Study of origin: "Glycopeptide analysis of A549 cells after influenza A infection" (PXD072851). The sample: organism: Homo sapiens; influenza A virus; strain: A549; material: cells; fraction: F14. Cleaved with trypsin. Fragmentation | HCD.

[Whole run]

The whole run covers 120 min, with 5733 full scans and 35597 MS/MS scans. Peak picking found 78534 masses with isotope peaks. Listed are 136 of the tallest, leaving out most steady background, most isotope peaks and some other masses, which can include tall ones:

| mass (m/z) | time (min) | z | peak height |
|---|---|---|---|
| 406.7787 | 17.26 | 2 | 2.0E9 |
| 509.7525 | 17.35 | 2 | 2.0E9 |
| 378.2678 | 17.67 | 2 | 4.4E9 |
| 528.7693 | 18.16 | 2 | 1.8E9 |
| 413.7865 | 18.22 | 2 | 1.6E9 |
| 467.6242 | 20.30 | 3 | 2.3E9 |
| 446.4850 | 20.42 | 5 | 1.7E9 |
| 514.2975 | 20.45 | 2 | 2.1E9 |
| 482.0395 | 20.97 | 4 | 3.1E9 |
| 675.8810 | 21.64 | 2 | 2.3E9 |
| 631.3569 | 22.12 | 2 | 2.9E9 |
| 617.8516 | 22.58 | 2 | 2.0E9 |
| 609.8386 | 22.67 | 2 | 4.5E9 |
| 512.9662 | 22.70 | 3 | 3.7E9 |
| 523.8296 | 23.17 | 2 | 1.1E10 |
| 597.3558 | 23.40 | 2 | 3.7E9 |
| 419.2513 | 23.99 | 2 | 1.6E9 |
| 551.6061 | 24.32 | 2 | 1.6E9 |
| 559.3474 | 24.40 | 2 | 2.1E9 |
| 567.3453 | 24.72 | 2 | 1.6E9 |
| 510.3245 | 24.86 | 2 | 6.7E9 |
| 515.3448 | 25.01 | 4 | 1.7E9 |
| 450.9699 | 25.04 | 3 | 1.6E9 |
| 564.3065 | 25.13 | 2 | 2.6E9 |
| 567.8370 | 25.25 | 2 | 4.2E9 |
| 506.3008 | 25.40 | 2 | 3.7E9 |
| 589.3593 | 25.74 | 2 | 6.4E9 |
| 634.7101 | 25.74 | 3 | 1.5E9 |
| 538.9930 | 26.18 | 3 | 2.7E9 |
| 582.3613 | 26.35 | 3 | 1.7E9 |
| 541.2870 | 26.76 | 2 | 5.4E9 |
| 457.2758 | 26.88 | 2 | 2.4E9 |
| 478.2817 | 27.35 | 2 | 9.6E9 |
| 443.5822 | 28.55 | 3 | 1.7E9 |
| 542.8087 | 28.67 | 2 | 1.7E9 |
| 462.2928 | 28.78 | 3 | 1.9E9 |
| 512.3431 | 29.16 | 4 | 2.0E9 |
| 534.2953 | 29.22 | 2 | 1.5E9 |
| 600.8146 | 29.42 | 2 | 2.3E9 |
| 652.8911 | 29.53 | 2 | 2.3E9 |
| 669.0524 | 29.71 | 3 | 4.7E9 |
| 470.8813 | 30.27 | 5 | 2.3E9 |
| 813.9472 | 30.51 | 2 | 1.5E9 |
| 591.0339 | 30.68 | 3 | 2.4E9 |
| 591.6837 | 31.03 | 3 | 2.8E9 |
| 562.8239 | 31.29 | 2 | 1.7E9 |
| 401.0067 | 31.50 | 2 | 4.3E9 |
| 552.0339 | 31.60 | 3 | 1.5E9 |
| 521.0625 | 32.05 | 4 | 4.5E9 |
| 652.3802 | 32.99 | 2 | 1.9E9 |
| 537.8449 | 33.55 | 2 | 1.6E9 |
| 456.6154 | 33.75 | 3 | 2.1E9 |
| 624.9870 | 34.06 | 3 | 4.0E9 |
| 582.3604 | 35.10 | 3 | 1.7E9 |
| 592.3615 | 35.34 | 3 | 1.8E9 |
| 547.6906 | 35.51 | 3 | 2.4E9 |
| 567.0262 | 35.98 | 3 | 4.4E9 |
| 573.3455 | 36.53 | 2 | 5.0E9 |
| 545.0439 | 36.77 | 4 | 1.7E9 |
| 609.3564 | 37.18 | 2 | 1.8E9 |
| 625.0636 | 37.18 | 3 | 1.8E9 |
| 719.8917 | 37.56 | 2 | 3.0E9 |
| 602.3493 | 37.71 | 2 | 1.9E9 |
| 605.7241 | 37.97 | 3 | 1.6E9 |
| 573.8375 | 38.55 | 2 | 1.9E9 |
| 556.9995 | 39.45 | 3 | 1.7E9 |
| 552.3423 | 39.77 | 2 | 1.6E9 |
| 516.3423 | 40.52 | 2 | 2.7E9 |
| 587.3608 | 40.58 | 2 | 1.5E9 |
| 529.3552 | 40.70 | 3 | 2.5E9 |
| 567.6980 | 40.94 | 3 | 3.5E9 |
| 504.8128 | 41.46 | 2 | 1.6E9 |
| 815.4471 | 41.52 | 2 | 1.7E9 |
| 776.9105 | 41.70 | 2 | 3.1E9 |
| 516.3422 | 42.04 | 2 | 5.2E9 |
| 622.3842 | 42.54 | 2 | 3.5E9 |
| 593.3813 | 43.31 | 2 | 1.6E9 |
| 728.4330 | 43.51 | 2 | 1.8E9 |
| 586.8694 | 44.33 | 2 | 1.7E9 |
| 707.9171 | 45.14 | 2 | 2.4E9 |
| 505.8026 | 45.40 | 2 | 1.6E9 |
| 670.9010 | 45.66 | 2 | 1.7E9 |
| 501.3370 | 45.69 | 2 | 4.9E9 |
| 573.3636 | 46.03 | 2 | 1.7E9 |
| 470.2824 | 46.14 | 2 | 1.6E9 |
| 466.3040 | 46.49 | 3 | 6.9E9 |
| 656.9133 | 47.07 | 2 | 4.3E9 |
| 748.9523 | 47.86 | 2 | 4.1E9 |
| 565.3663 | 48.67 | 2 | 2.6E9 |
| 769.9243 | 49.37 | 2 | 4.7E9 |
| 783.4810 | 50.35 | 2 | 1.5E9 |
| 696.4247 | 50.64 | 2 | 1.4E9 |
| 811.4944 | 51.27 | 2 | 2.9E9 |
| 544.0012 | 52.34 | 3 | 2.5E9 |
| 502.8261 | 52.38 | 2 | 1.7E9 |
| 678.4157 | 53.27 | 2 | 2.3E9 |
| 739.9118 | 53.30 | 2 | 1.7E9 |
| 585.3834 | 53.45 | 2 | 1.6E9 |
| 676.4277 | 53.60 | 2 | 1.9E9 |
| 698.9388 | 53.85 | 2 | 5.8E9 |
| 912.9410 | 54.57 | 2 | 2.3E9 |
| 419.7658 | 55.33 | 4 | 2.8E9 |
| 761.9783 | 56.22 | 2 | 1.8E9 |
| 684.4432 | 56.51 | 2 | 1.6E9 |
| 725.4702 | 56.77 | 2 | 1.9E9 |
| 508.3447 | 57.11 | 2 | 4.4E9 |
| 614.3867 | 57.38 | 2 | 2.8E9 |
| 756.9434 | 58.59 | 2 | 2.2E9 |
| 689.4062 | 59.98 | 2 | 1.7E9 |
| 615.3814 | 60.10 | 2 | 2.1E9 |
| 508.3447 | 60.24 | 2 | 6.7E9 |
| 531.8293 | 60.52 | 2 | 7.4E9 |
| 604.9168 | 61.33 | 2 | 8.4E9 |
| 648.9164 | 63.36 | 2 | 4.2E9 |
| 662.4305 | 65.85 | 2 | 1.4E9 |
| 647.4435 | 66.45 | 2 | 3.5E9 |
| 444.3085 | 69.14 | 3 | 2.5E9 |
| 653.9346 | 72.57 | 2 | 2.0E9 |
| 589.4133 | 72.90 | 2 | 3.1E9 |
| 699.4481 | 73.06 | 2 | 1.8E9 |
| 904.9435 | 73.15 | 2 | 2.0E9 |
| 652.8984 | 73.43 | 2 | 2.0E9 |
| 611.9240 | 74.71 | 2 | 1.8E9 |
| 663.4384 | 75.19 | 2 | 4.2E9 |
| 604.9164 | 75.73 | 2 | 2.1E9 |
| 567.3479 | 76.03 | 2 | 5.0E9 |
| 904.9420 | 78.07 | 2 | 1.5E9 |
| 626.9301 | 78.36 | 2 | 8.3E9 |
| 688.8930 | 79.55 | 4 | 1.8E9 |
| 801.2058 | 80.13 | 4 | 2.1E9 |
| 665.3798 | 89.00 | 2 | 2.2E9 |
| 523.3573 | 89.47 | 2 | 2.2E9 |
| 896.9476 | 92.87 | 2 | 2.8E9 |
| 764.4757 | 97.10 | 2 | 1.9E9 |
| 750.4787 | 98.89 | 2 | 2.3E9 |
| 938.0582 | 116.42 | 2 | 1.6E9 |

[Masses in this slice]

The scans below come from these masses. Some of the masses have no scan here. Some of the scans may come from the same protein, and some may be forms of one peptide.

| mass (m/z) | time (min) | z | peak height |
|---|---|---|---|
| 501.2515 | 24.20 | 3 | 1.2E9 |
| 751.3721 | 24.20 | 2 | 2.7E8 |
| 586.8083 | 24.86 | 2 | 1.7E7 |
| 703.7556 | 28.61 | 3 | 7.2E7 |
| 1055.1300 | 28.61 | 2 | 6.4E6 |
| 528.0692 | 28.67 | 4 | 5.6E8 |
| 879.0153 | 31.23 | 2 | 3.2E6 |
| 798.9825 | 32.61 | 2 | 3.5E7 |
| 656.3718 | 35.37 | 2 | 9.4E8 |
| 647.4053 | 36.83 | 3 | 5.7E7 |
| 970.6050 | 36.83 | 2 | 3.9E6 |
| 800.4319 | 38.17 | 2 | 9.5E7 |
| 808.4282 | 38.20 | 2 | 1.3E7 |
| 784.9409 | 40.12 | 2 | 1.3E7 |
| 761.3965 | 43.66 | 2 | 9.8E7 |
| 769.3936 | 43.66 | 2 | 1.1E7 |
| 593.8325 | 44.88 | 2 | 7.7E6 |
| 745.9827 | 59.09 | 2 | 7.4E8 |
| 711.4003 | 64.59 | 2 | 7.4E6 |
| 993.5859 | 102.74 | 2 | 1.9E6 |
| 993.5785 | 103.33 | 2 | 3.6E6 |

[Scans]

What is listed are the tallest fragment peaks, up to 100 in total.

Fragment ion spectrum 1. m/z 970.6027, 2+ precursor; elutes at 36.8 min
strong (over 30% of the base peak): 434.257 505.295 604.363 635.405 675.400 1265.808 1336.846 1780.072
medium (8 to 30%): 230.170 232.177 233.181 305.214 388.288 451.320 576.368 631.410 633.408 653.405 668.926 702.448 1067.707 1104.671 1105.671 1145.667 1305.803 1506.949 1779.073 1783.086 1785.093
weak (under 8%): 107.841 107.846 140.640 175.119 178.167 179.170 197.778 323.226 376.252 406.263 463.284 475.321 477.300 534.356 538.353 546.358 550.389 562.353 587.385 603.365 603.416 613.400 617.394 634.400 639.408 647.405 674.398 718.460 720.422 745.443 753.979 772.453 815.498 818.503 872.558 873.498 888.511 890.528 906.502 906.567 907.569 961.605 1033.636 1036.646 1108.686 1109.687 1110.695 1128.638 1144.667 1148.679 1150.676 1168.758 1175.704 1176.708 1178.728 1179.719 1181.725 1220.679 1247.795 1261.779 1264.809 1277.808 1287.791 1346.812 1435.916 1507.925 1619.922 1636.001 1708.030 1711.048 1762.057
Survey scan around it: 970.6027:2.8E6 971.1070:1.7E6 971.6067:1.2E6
Fragment ions: 305.214 -> cleaved tag, 406.263 -> a1+, 434.257 -> b1+, 451.320 -> y1+, 477.300 -> a2+, 505.295 -> b2+, 534.356 -> int(TK(tmtpro)), 538.353 -> y2+, 576.368 -> a3+, 604.363 -> b3+, 613.400 -> int(PTK(tmtpro)-H2O), 617.394 -> y3-H2O+, 631.410 -> int(PTK(tmtpro)), 633.408 -> y6++, 635.405 -> y3+, 647.405 -> a4+, 653.405 -> b7++, 668.926 -> y7++, 675.400 -> b4+, 702.448 -> int(APTK(tmtpro)), 718.460 -> y8++, 745.443 -> b9++, 753.979 -> y9++, 772.453 -> b5+, 815.498 -> int(PTK(tmtpro)PS), 873.498 -> b6+, 961.605 -> parent-H2O++, 1067.707 -> y4+, 1168.758 -> y5+, 1247.795 -> y6-H2O+, 1265.808 -> y6+, 1277.808 -> a7+, 1287.791 -> b7-H2O+, 1305.803 -> b7+, 1336.846 -> y7+, 1435.916 -> y8+, 1506.949 -> y9+
Proposed peptide: (tmtpro)-EAVAPTK(tmtpro)PSK(tmtpro)
Chance of being right: 0.99
Source protein: Filamin-A (FLNA, P21333)

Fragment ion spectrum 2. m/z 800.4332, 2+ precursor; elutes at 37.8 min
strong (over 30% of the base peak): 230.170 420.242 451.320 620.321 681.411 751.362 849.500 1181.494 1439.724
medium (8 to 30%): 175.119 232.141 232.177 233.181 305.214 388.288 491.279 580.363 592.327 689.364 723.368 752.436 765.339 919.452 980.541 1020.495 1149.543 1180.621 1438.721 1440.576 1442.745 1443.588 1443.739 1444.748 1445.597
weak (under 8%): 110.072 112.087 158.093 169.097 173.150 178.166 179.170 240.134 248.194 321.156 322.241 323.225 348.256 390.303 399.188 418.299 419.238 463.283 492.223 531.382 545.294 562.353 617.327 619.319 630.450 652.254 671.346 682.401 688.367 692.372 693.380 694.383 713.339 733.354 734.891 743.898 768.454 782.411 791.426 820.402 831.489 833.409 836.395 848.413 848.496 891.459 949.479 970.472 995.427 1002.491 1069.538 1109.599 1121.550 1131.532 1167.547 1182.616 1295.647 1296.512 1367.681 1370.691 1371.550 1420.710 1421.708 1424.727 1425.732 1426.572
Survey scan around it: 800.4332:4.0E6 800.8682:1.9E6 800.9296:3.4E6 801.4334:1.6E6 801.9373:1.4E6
Fragment ions: 169.097 -> int(PA), 305.214 -> cleaved tag, 399.188 -> int(PATE), 420.242 -> b1+, 451.320 -> y1+, 463.283 -> a2+, 491.279 -> b2+, 562.353 -> y2-H2O+, 580.363 -> y2+, 592.327 -> a3+, 620.321 -> b3+, 681.411 -> y3+, 723.368 -> a4+, 733.354 -> b4-H2O+, 751.362 -> b4+, 791.426 -> parent-H2O++, 831.489 -> y5-H2O+, 848.413 -> b5+, 849.500 -> y5+, 891.459 -> a6+, 919.452 -> b6+, 980.541 -> y6+, 1002.491 -> b7-H2O+, 1020.495 -> b7+, 1121.550 -> a8+, 1131.532 -> b8-H2O+, 1149.543 -> b8+, 1180.621 -> y8+
Proposed peptide: (tmtpro)-DAEMPATEK(tmtpro)
Chance of being right: 0.99
Source protein: Filamin-A (FLNA, P21333)

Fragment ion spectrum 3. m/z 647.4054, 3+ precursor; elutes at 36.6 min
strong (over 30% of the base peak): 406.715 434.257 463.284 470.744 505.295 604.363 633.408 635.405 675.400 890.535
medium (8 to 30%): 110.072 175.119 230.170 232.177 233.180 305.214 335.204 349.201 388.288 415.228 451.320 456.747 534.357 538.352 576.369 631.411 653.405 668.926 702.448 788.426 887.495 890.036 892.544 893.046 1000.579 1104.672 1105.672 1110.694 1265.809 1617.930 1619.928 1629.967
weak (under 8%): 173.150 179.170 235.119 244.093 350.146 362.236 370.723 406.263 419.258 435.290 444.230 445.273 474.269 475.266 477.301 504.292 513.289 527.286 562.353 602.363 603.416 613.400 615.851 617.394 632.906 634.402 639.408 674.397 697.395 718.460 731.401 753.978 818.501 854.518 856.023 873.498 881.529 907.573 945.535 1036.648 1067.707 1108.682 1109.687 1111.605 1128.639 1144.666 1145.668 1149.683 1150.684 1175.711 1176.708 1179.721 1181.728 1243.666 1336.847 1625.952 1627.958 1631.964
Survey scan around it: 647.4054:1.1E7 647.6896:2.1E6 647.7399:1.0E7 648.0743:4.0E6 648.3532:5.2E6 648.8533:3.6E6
Same neutral mass as scan 1, in a different charge state and at about the same time. Recurring here: scan 1's y3+, y4+, y6+, y6++, y7+, y7++, y8++ and y9++.
Fragment ions: 305.214 -> cleaved tag, 406.263 -> a1+, 434.257 -> b1+, 451.320 -> y1+, 477.301 -> a2+, 505.295 -> b2+, 534.357 -> y4++, 538.352 -> y2+, 576.369 -> a3+, 604.363 -> b3+, 613.400 -> int(PTK(tmtpro)-H2O), 617.394 -> y3-H2O+, 631.411 -> int(PTK(tmtpro)), 633.408 -> y6++, 635.405 -> y3+, 653.405 -> b7++, 668.926 -> y7++, 675.400 -> b4+, 702.448 -> int(APTK(tmtpro)), 718.460 -> y8++, 753.978 -> y9++, 873.498 -> b6+, 1067.707 -> y4+, 1265.809 -> y6+, 1336.847 -> y7+
Proposed peptide: (tmtpro)-EAVAPTK(tmtpro)PSK(tmtpro)
Chance of being right: 0.99
Source protein: Filamin-A (FLNA, P21333)

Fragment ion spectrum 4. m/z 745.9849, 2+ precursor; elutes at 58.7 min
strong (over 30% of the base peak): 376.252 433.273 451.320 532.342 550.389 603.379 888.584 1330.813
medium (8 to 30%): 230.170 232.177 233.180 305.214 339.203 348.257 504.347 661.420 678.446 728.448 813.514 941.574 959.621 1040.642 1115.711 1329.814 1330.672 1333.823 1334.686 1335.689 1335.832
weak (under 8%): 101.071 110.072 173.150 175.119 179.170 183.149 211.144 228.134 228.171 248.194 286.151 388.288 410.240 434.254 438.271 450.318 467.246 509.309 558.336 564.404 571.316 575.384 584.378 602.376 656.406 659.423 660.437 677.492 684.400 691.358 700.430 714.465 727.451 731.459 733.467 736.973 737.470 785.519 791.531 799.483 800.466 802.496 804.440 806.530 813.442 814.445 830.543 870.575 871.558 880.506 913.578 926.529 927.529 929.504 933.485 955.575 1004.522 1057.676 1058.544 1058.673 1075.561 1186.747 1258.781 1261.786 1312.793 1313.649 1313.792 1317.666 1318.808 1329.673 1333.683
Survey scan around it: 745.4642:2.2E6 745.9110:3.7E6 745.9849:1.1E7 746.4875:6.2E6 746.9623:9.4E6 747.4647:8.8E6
Fragment ions: 101.071 -> imm. Q, 183.149 -> int(PL-CO), 211.144 -> int(PL), 228.134 -> int(QV), 305.214 -> cleaved tag, 339.203 -> int(PLQ), 348.257 -> a1+, 376.252 -> b1+, 410.240 -> int(APLQ), 433.273 -> b2+, 438.271 -> int(PLQV), 451.320 -> y1+, 504.347 -> a3+, 532.342 -> b3+, 550.389 -> y2+, 575.384 -> a4+, 603.379 -> b4+, 660.437 -> y3-H2O+, 661.420 -> y3-NH3+, 678.446 -> y3+, 700.430 -> b5+, 736.973 -> parent-H2O++, 737.470 -> parent-NH3++, 785.519 -> a6+, 791.531 -> y4+, 813.514 -> b6+, 871.558 -> y5-NH3+, 888.584 -> y5+, 913.578 -> a7+, 941.574 -> b7+, 959.621 -> y6+, 1040.642 -> b8+, 1115.711 -> y8+
Proposed peptide: (tmtpro)-AGVAPLQVK(tmtpro)
Chance of being right: 0.99
Source protein: Filamin-A (FLNA, P21333)
Probably co-isolated: (tmtpro)-QEELEAALQR/2 at m/z 745.91, with 175.119 -> y1+, 558.336 -> y5+, 691.358 -> b3+, 800.466 -> y7+, 804.440 -> b4+, 929.504 -> y8+, 933.485 -> b5+, 1004.522 -> b6+, 1058.544 -> y9+, 1075.561 -> b7+

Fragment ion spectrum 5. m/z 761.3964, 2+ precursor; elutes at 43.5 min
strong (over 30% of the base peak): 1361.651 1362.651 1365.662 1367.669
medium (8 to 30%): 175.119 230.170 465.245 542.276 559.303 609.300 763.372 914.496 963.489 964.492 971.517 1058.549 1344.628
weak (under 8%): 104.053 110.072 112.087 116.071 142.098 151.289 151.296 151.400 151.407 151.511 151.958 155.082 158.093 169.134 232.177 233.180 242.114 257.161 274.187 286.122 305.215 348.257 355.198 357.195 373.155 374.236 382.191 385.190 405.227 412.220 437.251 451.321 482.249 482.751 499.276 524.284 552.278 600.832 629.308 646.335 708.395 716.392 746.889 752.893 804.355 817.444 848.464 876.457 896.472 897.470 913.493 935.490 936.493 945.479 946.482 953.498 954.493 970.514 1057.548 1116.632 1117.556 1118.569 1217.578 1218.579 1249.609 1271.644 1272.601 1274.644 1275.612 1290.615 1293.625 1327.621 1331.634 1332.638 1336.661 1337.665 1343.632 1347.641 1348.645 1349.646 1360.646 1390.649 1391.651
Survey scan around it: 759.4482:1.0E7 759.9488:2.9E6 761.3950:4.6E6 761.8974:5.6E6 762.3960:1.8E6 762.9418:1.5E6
Fragment ions: 104.053 -> imm. M, 112.087 -> imm. R-NH3, 158.093 -> y1-NH3+, 175.119 -> y1+, 242.114 -> int(SGP), 257.161 -> y2-NH3+, 274.187 -> y2+, 286.122 -> int(PGM), 305.215 -> cleaved tag, 355.198 -> int(PGLS), 373.155 -> int(SPGM), 385.190 -> int(PGMV), 405.227 -> y3+, 437.251 -> a1+, 465.245 -> b1+, 524.284 -> a2+, 542.276 -> y5-NH3+, 552.278 -> b2+, 559.303 -> y5+, 609.300 -> b3+, 629.308 -> y6-NH3+, 646.335 -> y6+, 763.372 -> b5+, 848.464 -> a6+, 876.457 -> b6+, 896.472 -> y9-NH3+, 913.493 -> y9+, 935.490 -> a7+, 945.479 -> b7-H2O+, 963.489 -> b7+, 964.492 -> b7+ 13C, 970.514 -> y10+, 1057.548 -> y11+, 1117.556 -> b9+
Proposed peptide: (tmtpro)-C(cam)SGPGLSPGMVR
Chance of being right: 0.99
Source protein: Filamin-A (FLNA, P21333)

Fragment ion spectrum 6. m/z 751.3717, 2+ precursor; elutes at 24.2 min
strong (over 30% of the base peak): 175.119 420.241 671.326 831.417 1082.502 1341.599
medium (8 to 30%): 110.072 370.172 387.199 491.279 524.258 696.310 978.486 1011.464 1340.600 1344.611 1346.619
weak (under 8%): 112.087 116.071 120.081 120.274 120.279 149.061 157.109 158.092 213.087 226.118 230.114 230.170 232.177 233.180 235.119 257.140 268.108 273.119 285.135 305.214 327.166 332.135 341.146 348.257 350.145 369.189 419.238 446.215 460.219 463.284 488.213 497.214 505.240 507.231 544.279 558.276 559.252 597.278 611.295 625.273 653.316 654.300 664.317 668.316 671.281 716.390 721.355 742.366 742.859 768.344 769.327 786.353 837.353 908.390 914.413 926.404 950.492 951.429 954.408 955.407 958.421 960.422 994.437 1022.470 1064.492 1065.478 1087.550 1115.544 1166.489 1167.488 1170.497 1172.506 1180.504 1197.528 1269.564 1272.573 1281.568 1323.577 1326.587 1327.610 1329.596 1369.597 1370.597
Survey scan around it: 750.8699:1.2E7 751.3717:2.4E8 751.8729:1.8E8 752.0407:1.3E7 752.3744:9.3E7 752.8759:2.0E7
Fragment ions: 110.072 -> imm. H, 112.087 -> imm. R-NH3, 120.081 -> imm. F, 157.109 -> y1-H2O+, 158.092 -> y1-NH3+, 175.119 -> y1+, 213.087 -> int(PD), 226.118 -> int(PQ), 235.119 -> int(HP), 257.140 -> int(FH-CO), 273.119 -> y2-NH3+, 285.135 -> int(FH), 305.214 -> cleaved tag, 341.146 -> int(PQD), 350.145 -> int(HPD), 369.189 -> y3-H2O+, 370.172 -> y3-NH3+, 387.199 -> y3+, 420.241 -> b1+, 463.284 -> a2+, 488.213 -> int(PQDF), 491.279 -> b2+, 497.214 -> int(DFHP), 507.231 -> y4-NH3+, 524.258 -> y4+, 558.276 -> b7++, 625.273 -> int(PQDFH), 653.316 -> y5-H2O+, 654.300 -> y5-NH3+, 664.317 -> b9++, 671.326 -> y5+, 716.390 -> b4+, 742.366 -> parent-H2O++, 742.859 -> parent-NH3++, 768.344 -> y6-H2O+, 769.327 -> y6-NH3+, 786.353 -> y6+, 831.417 -> b5+, 914.413 -> y7+, 950.492 -> a6+, 978.486 -> b6+, 994.437 -> y8-NH3+, 1011.464 -> y8+, 1064.492 -> y9-H2O+, 1065.478 -> y9-NH3+, 1082.502 -> y9+, 1087.550 -> a7+, 1115.544 -> b7+
Proposed peptide: (tmtpro)-DAPQDFHPDR
Chance of being right: 0.99
Source protein: Filamin-A (FLNA, P21333)

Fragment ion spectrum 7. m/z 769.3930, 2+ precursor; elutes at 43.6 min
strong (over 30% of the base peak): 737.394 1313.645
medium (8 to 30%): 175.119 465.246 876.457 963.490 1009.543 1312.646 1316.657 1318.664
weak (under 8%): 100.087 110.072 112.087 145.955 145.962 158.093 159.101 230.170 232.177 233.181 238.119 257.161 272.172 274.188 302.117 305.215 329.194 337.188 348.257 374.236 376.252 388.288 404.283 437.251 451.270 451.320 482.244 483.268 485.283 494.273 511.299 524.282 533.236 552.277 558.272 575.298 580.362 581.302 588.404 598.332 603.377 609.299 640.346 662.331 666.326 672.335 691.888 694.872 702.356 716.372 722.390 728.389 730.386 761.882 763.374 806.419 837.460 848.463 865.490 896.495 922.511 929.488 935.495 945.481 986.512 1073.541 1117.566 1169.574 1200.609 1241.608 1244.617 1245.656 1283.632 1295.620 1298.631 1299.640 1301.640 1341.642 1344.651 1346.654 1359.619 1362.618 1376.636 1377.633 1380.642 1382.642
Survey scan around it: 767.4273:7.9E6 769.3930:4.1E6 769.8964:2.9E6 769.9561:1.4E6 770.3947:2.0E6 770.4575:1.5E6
Compared with scan 5, the neutral mass is about 15.99 Da heavier. Shared peaks include scan 5's b2+, b3+, b5+, b6+, b7+, b9+, y1+ and y2+. Shifted by that mass: that scan's y5+ to 575.298, y6+ to 662.331, y9+ to 929.488, y10+ to 986.512, y11+ to 1073.541.
Fragment ions: 112.087 -> imm. R-NH3, 158.093 -> y1-NH3+, 175.119 -> y1+, 257.161 -> y2-NH3+, 274.188 -> y2+, 305.215 -> cleaved tag, 437.251 -> a1+, 465.246 -> b1+, 511.299 -> y5-CH4SO+, 524.282 -> a2+, 552.277 -> b2+, 558.272 -> y5-NH3+, 575.298 -> y5+, 581.302 -> a3+, 598.332 -> y6-CH4SO+, 609.299 -> b3+, 662.331 -> y6+, 737.394 -> parent-CH4SO++, 763.374 -> b5+, 848.463 -> a6+, 865.490 -> y9-CH4SO+, 876.457 -> b6+, 922.511 -> y10-CH4SO+, 929.488 -> y9+, 935.495 -> a7+, 945.481 -> b7-H2O+, 963.490 -> b7+, 986.512 -> y10+, 1009.543 -> y11-CH4SO+, 1073.541 -> y11+, 1117.566 -> b9+, 1200.609 -> b10-CH4SO+
Proposed peptide: (tmtpro)-C(cam)SGPGLSPGM(ox)VR
Chance of being right: 0.99
Source protein: Filamin-A (FLNA, P21333)

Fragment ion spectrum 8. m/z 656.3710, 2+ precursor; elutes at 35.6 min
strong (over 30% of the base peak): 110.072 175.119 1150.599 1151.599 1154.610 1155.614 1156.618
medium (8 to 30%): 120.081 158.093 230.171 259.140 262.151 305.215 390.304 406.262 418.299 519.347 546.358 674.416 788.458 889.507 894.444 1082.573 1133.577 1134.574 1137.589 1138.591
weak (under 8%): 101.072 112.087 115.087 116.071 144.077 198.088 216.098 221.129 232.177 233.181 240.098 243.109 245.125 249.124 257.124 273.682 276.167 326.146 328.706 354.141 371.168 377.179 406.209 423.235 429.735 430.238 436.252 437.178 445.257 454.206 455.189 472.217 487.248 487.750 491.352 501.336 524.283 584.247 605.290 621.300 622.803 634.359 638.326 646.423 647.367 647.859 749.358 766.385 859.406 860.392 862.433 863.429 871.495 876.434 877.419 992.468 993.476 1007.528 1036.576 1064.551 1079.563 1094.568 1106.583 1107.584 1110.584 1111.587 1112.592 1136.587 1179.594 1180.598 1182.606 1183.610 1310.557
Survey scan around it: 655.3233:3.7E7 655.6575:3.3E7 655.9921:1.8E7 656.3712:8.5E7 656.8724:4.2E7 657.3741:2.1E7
Fragment ions: 101.072 -> imm. Q, 112.087 -> imm. R-NH3, 120.081 -> imm. F, 158.093 -> y1-NH3+, 175.119 -> y1+, 259.140 -> y2-NH3+, 276.167 -> y2+, 305.215 -> cleaved tag, 371.168 -> int(QQN), 390.304 -> a1+, 406.209 -> y3-NH3+, 418.299 -> b1+, 423.235 -> y3+, 472.217 -> int(QQNT), 524.283 -> y4+, 546.358 -> b2+, 621.300 -> y5-NH3+, 638.326 -> y5+, 646.423 -> a3+, 647.367 -> parent-H2O++, 647.859 -> parent-NH3++, 674.416 -> b3+, 749.358 -> y6-NH3+, 766.385 -> y6+, 788.458 -> b4+, 871.495 -> b5-H2O+, 876.434 -> y7-H2O+, 877.419 -> y7-NH3+, 889.507 -> b5+, 894.444 -> y7+, 1036.576 -> b6+
Proposed peptide: (tmtpro)-IQQNTFTR
Chance of being right: 0.99
Source protein: Filamin-A (FLNA, P21333) (or a close relative)

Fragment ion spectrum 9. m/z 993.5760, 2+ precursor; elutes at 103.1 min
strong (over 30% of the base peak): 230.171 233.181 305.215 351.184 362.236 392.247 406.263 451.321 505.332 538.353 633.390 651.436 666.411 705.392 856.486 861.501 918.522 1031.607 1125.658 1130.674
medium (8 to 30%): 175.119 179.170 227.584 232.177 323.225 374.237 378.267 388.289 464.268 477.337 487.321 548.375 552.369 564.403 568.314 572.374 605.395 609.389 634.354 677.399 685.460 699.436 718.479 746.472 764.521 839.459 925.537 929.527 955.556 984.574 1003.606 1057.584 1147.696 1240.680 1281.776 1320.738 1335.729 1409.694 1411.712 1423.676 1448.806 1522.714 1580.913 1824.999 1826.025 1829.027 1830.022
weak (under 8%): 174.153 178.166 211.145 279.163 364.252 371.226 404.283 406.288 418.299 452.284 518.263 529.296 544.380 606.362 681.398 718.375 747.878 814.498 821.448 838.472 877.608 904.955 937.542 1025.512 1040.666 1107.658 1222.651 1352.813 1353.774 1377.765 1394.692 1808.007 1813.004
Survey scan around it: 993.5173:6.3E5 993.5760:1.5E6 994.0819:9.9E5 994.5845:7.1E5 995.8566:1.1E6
Fragment ions: 305.215 -> cleaved tag, 378.267 -> a1+, 406.263 -> b1+, 451.321 -> y1+, 518.263 -> int(PGSYL), 564.403 -> y2+, 606.362 -> a3+, 634.354 -> b3+, 651.436 -> y3+, 677.399 -> a4+, 705.392 -> b4+, 764.521 -> y4+, 877.608 -> y5+, 984.574 -> parent-H2O++, 1040.666 -> y6+, 1222.651 -> b9+, 1281.776 -> y9+, 1335.729 -> b10+, 1352.813 -> y10+, 1580.913 -> y12+
Proposed peptide: (tmtpro)-TPMAPGSYLISIK(tmtpro)
Chance of being right: 0.90
Source protein: Filamin-A (FLNA, P21333)

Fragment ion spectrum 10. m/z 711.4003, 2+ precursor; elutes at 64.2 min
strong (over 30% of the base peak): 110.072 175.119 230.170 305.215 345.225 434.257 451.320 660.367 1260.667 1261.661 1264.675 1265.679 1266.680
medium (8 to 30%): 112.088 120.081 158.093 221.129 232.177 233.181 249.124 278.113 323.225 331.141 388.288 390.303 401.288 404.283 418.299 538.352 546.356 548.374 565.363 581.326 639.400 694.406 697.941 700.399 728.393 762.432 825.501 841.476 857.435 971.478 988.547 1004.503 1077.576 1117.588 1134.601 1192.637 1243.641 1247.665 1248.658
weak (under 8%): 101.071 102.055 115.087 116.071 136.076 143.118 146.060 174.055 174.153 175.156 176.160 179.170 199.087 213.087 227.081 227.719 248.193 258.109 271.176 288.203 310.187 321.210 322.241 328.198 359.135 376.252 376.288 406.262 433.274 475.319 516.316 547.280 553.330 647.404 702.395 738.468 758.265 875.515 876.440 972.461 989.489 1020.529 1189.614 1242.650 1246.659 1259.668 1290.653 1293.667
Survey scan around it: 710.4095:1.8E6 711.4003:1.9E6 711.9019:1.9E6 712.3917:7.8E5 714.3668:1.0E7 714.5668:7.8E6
Fragment ions: 101.071 -> imm. Q, 112.088 -> imm. R-NH3, 158.093 -> y1-NH3+, 175.119 -> y1+, 271.176 -> y2-NH3+, 288.203 -> y2+, 305.215 -> cleaved tag, 328.198 -> y3-NH3+, 345.225 -> y3+, 390.303 -> a1+, 418.299 -> b1+, 546.356 -> b2+, 547.280 -> y5+, 647.404 -> b3+, 660.367 -> y6+, 702.395 -> parent-H2O++, 762.432 -> b4+, 875.515 -> b5+, 876.440 -> y8+, 1004.503 -> y9+, 1077.576 -> b7+, 1134.601 -> b8+
Proposed peptide: (tmtpro)-LQTDLSDGLR
Chance of being right: 0.99
Source protein: Filamin-A (FLNA, P21333) (or a close relative)

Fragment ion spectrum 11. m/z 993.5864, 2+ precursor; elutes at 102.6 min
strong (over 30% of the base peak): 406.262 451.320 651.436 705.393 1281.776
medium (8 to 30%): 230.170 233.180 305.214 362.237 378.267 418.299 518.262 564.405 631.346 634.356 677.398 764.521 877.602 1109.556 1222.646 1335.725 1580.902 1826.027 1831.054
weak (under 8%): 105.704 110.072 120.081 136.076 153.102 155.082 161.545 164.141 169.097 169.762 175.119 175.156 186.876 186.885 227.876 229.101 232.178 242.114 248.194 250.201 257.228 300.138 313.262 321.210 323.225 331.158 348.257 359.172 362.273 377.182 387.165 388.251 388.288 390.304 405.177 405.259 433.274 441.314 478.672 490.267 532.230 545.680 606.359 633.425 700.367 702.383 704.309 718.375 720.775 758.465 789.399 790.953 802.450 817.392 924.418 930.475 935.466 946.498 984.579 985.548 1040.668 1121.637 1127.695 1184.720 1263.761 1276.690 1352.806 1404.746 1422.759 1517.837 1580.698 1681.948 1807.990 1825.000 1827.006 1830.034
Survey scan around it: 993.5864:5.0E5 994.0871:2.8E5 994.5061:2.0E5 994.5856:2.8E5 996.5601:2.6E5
Same precursor as scan 9. Recurring here: that scan's y2+, y3+, y4+, y5+, y6+, y9+, y10+ and y12+.
Fragment ions: 136.076 -> imm. Y, 155.082 -> int(PG), 169.097 -> int(AP), 229.101 -> int(PM), 242.114 -> int(PGS), 300.138 -> int(PMA), 305.214 -> cleaved tag, 378.267 -> a1+, 405.177 -> int(PGSY), 406.262 -> b1+, 451.320 -> y1+, 518.262 -> int(PGSYL), 564.405 -> y2+, 606.359 -> a3+, 631.346 -> int(PGSYLI), 633.425 -> y3-H2O+, 634.356 -> b3+, 651.436 -> y3+, 677.398 -> a4+, 705.393 -> b4+, 764.521 -> y4+, 790.953 -> y12++, 802.450 -> b5+, 877.602 -> y5+, 946.498 -> b7+, 984.579 -> parent-H2O++, 1040.668 -> y6+, 1109.556 -> b8+, 1127.695 -> y7+, 1184.720 -> y8+, 1222.646 -> b9+, 1263.761 -> y9-H2O+, 1281.776 -> y9+, 1335.725 -> b10+, 1352.806 -> y10+, 1404.746 -> b11-H2O+, 1422.759 -> b11+, 1517.837 -> b12-H2O+, 1580.902 -> y12+
Proposed peptide: (tmtpro)-TPMAPGSYLISIK(tmtpro)
Chance of being right: 0.99
Source protein: Filamin-A (FLNA, P21333)

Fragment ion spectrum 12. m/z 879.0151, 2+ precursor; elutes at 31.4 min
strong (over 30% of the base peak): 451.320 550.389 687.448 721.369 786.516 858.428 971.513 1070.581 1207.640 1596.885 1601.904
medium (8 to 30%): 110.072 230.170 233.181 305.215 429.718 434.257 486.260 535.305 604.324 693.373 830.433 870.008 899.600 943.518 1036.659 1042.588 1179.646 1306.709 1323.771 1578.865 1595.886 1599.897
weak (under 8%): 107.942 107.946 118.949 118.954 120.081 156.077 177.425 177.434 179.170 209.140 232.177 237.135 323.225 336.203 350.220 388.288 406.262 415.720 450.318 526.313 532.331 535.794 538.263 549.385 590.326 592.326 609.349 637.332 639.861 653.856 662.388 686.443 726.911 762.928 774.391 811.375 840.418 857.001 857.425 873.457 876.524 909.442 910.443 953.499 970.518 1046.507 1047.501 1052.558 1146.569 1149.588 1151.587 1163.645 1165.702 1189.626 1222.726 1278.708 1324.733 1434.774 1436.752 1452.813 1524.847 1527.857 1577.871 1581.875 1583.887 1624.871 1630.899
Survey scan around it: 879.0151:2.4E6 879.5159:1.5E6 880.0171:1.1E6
Fragment ions: 110.072 -> imm. H, 209.140 -> int(VH-CO), 237.135 -> int(VH), 305.215 -> cleaved tag, 336.203 -> int(VHV), 350.220 -> int(HLV), 406.262 -> a1+, 429.718 -> b5++, 434.257 -> b1+, 451.320 -> y1+, 486.260 -> b6++, 535.305 -> b2+, 535.794 -> b7++, 550.389 -> y2+, 592.326 -> b3+, 604.324 -> b8++, 653.856 -> b9++, 662.388 -> y9++, 687.448 -> y3+, 693.373 -> a4+, 721.369 -> b4+, 786.516 -> y4+, 830.433 -> a5+, 840.418 -> b5-H2O+, 858.428 -> b5+, 870.008 -> parent-H2O++, 899.600 -> y5+, 943.518 -> a6+, 953.499 -> b6-H2O+, 971.513 -> b6+, 1036.659 -> y6+, 1042.588 -> a7+, 1070.581 -> b7+, 1165.702 -> y7+, 1179.646 -> a8+, 1189.626 -> b8-H2O+, 1207.640 -> b8+, 1222.726 -> y8+, 1278.708 -> a9+, 1306.709 -> b9+, 1323.771 -> y9+
Proposed peptide: (tmtpro)-ETGEHLVHVK(tmtpro)
Chance of being right: 0.99
Source protein: Filamin-A (FLNA, P21333)

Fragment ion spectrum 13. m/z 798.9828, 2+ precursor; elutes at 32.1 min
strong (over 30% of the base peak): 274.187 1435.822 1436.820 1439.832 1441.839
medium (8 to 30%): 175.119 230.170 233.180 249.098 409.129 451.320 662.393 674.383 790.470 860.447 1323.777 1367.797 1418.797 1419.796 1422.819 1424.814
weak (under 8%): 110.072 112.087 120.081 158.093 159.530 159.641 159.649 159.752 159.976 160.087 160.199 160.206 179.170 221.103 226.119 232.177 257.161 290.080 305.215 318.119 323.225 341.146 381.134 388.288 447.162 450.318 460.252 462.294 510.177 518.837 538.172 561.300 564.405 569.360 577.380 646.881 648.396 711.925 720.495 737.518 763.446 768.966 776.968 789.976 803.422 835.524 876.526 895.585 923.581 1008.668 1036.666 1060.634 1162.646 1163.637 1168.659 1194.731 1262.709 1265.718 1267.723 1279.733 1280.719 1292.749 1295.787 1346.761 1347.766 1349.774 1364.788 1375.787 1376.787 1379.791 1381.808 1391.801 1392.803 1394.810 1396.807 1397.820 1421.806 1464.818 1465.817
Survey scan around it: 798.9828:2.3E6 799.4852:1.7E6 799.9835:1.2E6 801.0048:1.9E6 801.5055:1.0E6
Fragment ions: 112.087 -> imm. R-NH3, 158.093 -> y1-NH3+, 175.119 -> y1+, 257.161 -> y2-NH3+, 274.187 -> y2+, 305.215 -> cleaved tag, 460.252 -> y4+, 518.837 -> b4++, 561.300 -> y5+, 569.360 -> b5++, 662.393 -> b7++, 674.383 -> y6+, 711.925 -> b8++, 737.518 -> b1+, 789.976 -> parent-H2O++, 790.470 -> parent-NH3++, 803.422 -> y7+, 860.447 -> y8+, 895.585 -> a3+, 923.581 -> b3+, 1008.668 -> a4+, 1036.666 -> b4+, 1194.731 -> b6+, 1295.787 -> a7+, 1323.777 -> b7+
Proposed peptide: (tmtpro)-K(tmtpro)GEITGEVR
Chance of being right: 0.75
Alternative assignments: (tmtpro)-K(tmtpro)GELTGEVR 0.25
The I/L forms fit the peaks equally well.
Source protein: Filamin-A (FLNA, P21333) (or a close relative)

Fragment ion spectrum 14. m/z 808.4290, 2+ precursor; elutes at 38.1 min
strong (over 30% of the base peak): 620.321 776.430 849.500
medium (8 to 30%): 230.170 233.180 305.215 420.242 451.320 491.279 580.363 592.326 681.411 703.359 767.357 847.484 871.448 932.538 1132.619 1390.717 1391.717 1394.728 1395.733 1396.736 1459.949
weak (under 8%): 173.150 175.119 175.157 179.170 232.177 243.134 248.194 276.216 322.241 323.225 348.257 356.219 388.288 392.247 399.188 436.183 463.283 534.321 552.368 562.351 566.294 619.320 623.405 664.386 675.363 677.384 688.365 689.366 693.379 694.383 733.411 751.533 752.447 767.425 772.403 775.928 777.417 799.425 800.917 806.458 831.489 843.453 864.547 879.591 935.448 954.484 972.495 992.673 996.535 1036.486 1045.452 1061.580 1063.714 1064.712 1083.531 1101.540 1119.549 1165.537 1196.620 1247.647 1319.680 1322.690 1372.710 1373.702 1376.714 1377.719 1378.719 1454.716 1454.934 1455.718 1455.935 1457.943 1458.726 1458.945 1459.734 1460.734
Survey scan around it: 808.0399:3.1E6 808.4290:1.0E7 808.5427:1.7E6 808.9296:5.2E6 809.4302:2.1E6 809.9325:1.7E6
Against scan 2, the neutral mass is about 15.99 Da heavier. The peaks in common include scan 2's b1+, b2+, b3+, y1+, y2+, y3+ and y5+. Moved by the same mass: that scan's b4+ to 767.357, b6+ to 935.448, b7+ to 1036.486, b8+ to 1165.537, y6+ to 996.535.
Fragment ions: 305.215 -> cleaved tag, 392.247 -> a1+, 399.188 -> int(PATE), 420.242 -> b1+, 451.320 -> y1+, 463.283 -> a2+, 491.279 -> b2+, 562.351 -> y2-H2O+, 580.363 -> y2+, 592.326 -> a3+, 620.321 -> b3+, 664.386 -> y3-NH3+, 681.411 -> y3+, 703.359 -> b4-CH4SO+, 752.447 -> y4+, 767.357 -> b4+, 776.430 -> parent-CH4SO++, 799.425 -> parent-H2O++, 831.489 -> y5-H2O+, 849.500 -> y5+, 871.448 -> b6-CH4SO+, 932.538 -> y6-CH4SO+, 935.448 -> b6+, 972.495 -> b7-CH4SO+, 996.535 -> y6+, 1036.486 -> b7+, 1061.580 -> y7-CH4SO+, 1101.540 -> b8-CH4SO+, 1132.619 -> y8-CH4SO+, 1165.537 -> b8+, 1196.620 -> y8+
Proposed peptide: (tmtpro)-DAEM(ox)PATEK(tmtpro)
Chance of being right: 0.99
Source protein: Filamin-A (FLNA, P21333)

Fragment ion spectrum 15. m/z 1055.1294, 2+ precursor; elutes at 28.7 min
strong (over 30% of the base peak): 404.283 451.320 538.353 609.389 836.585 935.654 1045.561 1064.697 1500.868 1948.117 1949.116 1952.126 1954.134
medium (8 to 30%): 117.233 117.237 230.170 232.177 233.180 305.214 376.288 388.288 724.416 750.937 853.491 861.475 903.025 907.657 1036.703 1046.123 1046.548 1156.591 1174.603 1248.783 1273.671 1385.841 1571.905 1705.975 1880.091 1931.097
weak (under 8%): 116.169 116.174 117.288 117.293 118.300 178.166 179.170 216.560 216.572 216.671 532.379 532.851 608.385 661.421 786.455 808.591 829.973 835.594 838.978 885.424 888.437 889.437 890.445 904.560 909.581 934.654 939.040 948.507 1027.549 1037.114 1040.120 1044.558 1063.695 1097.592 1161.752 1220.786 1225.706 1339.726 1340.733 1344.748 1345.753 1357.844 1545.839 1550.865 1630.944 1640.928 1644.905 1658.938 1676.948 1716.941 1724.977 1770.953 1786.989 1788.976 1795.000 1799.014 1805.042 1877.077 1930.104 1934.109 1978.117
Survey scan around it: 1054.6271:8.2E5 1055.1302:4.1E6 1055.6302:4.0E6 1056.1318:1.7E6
Fragment ions: 305.214 -> cleaved tag, 376.288 -> a1+, 404.283 -> b1+, 451.320 -> y1+, 532.379 -> int(K(tmtpro)V), 538.353 -> y2+, 609.389 -> y3+, 661.421 -> int(K(tmtpro)VE), 724.416 -> y4+, 750.937 -> b8++, 786.455 -> b9++, 808.591 -> a2+, 829.973 -> b10++, 836.585 -> b2+, 853.491 -> y10++, 861.475 -> y5+, 907.657 -> a3+, 935.654 -> b3+, 948.507 -> y6+, 1027.549 -> y7-H2O+, 1036.703 -> a4+, 1045.561 -> y7+, 1046.123 -> parent-H2O++, 1064.697 -> b4+, 1156.591 -> y8-H2O+, 1161.752 -> b5+, 1174.603 -> y8+, 1220.786 -> a6+, 1248.783 -> b6+, 1273.671 -> y9+, 1357.844 -> a7+, 1385.841 -> b7+, 1500.868 -> b8+, 1571.905 -> b9+, 1630.944 -> a10+, 1640.928 -> b10-H2O+, 1658.938 -> b10+, 1705.975 -> y10+
Proposed peptide: (tmtpro)-VK(tmtpro)VEPSHDASK(tmtpro)
Chance of being right: 0.99
Source protein: Filamin-A (FLNA, P21333)

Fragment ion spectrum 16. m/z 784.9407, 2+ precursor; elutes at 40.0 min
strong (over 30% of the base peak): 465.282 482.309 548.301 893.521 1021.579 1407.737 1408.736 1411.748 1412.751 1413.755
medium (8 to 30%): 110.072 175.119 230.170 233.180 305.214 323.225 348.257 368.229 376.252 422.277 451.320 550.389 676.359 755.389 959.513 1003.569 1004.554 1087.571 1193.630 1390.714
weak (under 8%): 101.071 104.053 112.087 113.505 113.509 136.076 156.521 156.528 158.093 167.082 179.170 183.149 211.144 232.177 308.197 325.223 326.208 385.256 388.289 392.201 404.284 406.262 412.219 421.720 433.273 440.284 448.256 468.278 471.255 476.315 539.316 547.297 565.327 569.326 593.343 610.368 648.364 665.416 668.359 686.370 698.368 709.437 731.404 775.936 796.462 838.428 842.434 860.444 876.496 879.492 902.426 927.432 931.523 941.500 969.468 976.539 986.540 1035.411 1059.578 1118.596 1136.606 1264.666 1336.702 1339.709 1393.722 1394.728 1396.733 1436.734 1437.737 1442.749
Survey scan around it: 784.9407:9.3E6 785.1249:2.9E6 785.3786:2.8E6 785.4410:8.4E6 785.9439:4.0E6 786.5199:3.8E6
Fragment ions: 101.071 -> imm. Q, 112.087 -> imm. R-NH3, 158.093 -> y1-NH3+, 175.119 -> y1+, 183.149 -> int(PL-CO), 211.144 -> int(PL), 305.214 -> cleaved tag, 308.197 -> int(PPL), 348.257 -> a1+, 368.229 -> y3-NH3+, 376.252 -> b1+, 385.256 -> y3+, 412.219 -> int(QPSV), 433.273 -> b2+, 465.282 -> y4-NH3+, 482.309 -> y4+, 548.301 -> b3+, 593.343 -> y5-NH3+, 610.368 -> y5+, 648.364 -> a4+, 676.359 -> b4+, 709.437 -> y6+, 775.936 -> parent-H2O++, 796.462 -> y7+, 842.434 -> b6-H2O+, 860.444 -> b6+, 876.496 -> y8-NH3+, 893.521 -> y8+, 931.523 -> a7+, 941.500 -> b7-H2O+, 959.513 -> b7+, 1003.569 -> y9-H2O+, 1004.554 -> y9-NH3+, 1021.579 -> y9+, 1059.578 -> a8+, 1087.571 -> b8+, 1118.596 -> y10-H2O+, 1136.606 -> y10+, 1193.630 -> y11+
Proposed peptide: (tmtpro)-AGDQPSVQPPLR
Chance of being right: 0.99
Source protein: Filamin-A (FLNA, P21333)

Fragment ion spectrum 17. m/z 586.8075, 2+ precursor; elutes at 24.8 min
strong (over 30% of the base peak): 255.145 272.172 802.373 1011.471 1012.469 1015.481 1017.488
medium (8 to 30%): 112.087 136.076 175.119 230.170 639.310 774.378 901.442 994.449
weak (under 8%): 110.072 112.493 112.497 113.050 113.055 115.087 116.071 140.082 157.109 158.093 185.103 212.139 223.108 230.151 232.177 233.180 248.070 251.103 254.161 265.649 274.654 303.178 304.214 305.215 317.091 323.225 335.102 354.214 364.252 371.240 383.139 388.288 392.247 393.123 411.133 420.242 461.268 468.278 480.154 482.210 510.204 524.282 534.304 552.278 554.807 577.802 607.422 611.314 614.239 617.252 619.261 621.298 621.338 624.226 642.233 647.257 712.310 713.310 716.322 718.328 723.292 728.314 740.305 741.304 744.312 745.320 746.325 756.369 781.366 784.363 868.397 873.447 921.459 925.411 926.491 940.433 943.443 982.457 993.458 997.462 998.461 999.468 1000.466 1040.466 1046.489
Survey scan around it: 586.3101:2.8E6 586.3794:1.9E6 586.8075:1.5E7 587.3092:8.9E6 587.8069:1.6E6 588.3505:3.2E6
Fragment ions: 112.087 -> imm. R-NH3, 136.076 -> imm. Y, 157.109 -> y1-H2O+, 158.093 -> y1-NH3+, 175.119 -> y1+, 254.161 -> y2-H2O+, 255.145 -> y2-NH3+, 272.172 -> y2+, 305.215 -> cleaved tag, 354.214 -> y3-NH3+, 364.252 -> a1+, 371.240 -> y3+, 392.247 -> b1+, 393.123 -> int(C(cam)SY-H2O), 411.133 -> int(C(cam)SY), 510.204 -> int(C(cam)SYV), 524.282 -> a2+, 534.304 -> y4+, 552.278 -> b2+, 577.802 -> parent-H2O++, 611.314 -> a3+, 621.298 -> b3-H2O+, 621.338 -> y5+, 639.310 -> b3+, 774.378 -> a4+, 781.366 -> y6+, 784.363 -> b4-H2O+, 802.373 -> b4+, 873.447 -> a5+, 901.442 -> b5+
Proposed peptide: (tmtpro)-SC(cam)SYVPR
Chance of being right: 0.99
Source protein: Filamin-A (FLNA, P21333)

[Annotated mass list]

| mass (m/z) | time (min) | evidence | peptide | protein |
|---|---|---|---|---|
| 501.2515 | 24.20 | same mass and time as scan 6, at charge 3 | (tmtpro)-DAPQDFHPDR | FLNA |
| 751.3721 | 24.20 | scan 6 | (tmtpro)-DAPQDFHPDR | FLNA |
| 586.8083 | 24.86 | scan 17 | (tmtpro)-SC(cam)SYVPR | FLNA |
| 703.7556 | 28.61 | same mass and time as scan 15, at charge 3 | (tmtpro)-VK(tmtpro)VEPSHDASK(tmtpro) | FLNA |
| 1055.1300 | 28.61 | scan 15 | (tmtpro)-VK(tmtpro)VEPSHDASK(tmtpro) | FLNA |
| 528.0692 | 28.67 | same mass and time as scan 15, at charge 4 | (tmtpro)-VK(tmtpro)VEPSHDASK(tmtpro) | FLNA |
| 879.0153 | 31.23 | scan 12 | (tmtpro)-ETGEHLVHVK(tmtpro) | FLNA |
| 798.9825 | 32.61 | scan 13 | (tmtpro)-K(tmtpro)GEITGEVR (I or L uncertain) | FLNA (or a close relative) |
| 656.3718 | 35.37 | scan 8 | (tmtpro)-IQQNTFTR | FLNA (or a close relative) |
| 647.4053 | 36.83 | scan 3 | (tmtpro)-EAVAPTK(tmtpro)PSK(tmtpro) | FLNA |
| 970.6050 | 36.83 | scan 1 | (tmtpro)-EAVAPTK(tmtpro)PSK(tmtpro) | FLNA |
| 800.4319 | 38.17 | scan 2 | (tmtpro)-DAEMPATEK(tmtpro) | FLNA |
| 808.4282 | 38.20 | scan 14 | (tmtpro)-DAEM(ox)PATEK(tmtpro) | FLNA |
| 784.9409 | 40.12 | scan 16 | (tmtpro)-AGDQPSVQPPLR | FLNA |
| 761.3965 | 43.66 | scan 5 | (tmtpro)-C(cam)SGPGLSPGMVR | FLNA |
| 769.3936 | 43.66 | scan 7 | (tmtpro)-C(cam)SGPGLSPGM(ox)VR | FLNA |
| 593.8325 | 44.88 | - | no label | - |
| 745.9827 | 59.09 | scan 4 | (tmtpro)-AGVAPLQVK(tmtpro) | FLNA |
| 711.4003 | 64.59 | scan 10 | (tmtpro)-LQTDLSDGLR | FLNA (or a close relative) |
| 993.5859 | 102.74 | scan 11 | (tmtpro)-TPMAPGSYLISIK(tmtpro) | FLNA |
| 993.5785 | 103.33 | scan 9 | (tmtpro)-TPMAPGSYLISIK(tmtpro) | FLNA |

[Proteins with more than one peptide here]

- Scans 1, 2, 3, 4, 5, 6, 7, 8, 9, 10, 11, 12, 13, 14, 15, 16 and 17: 13 peptides of Filamin-A (FLNA, P21333). These scans cover residues 25-33, 44-51, 67-76, 665-674, 732-738, 864-874, 1060-1069, 1453-1464, 1478-1486, 1742-1753, 1801-1809, 2015-2024 and 2488-2500 of its 2647 residues. 3 of the peptides could also come from a close relative.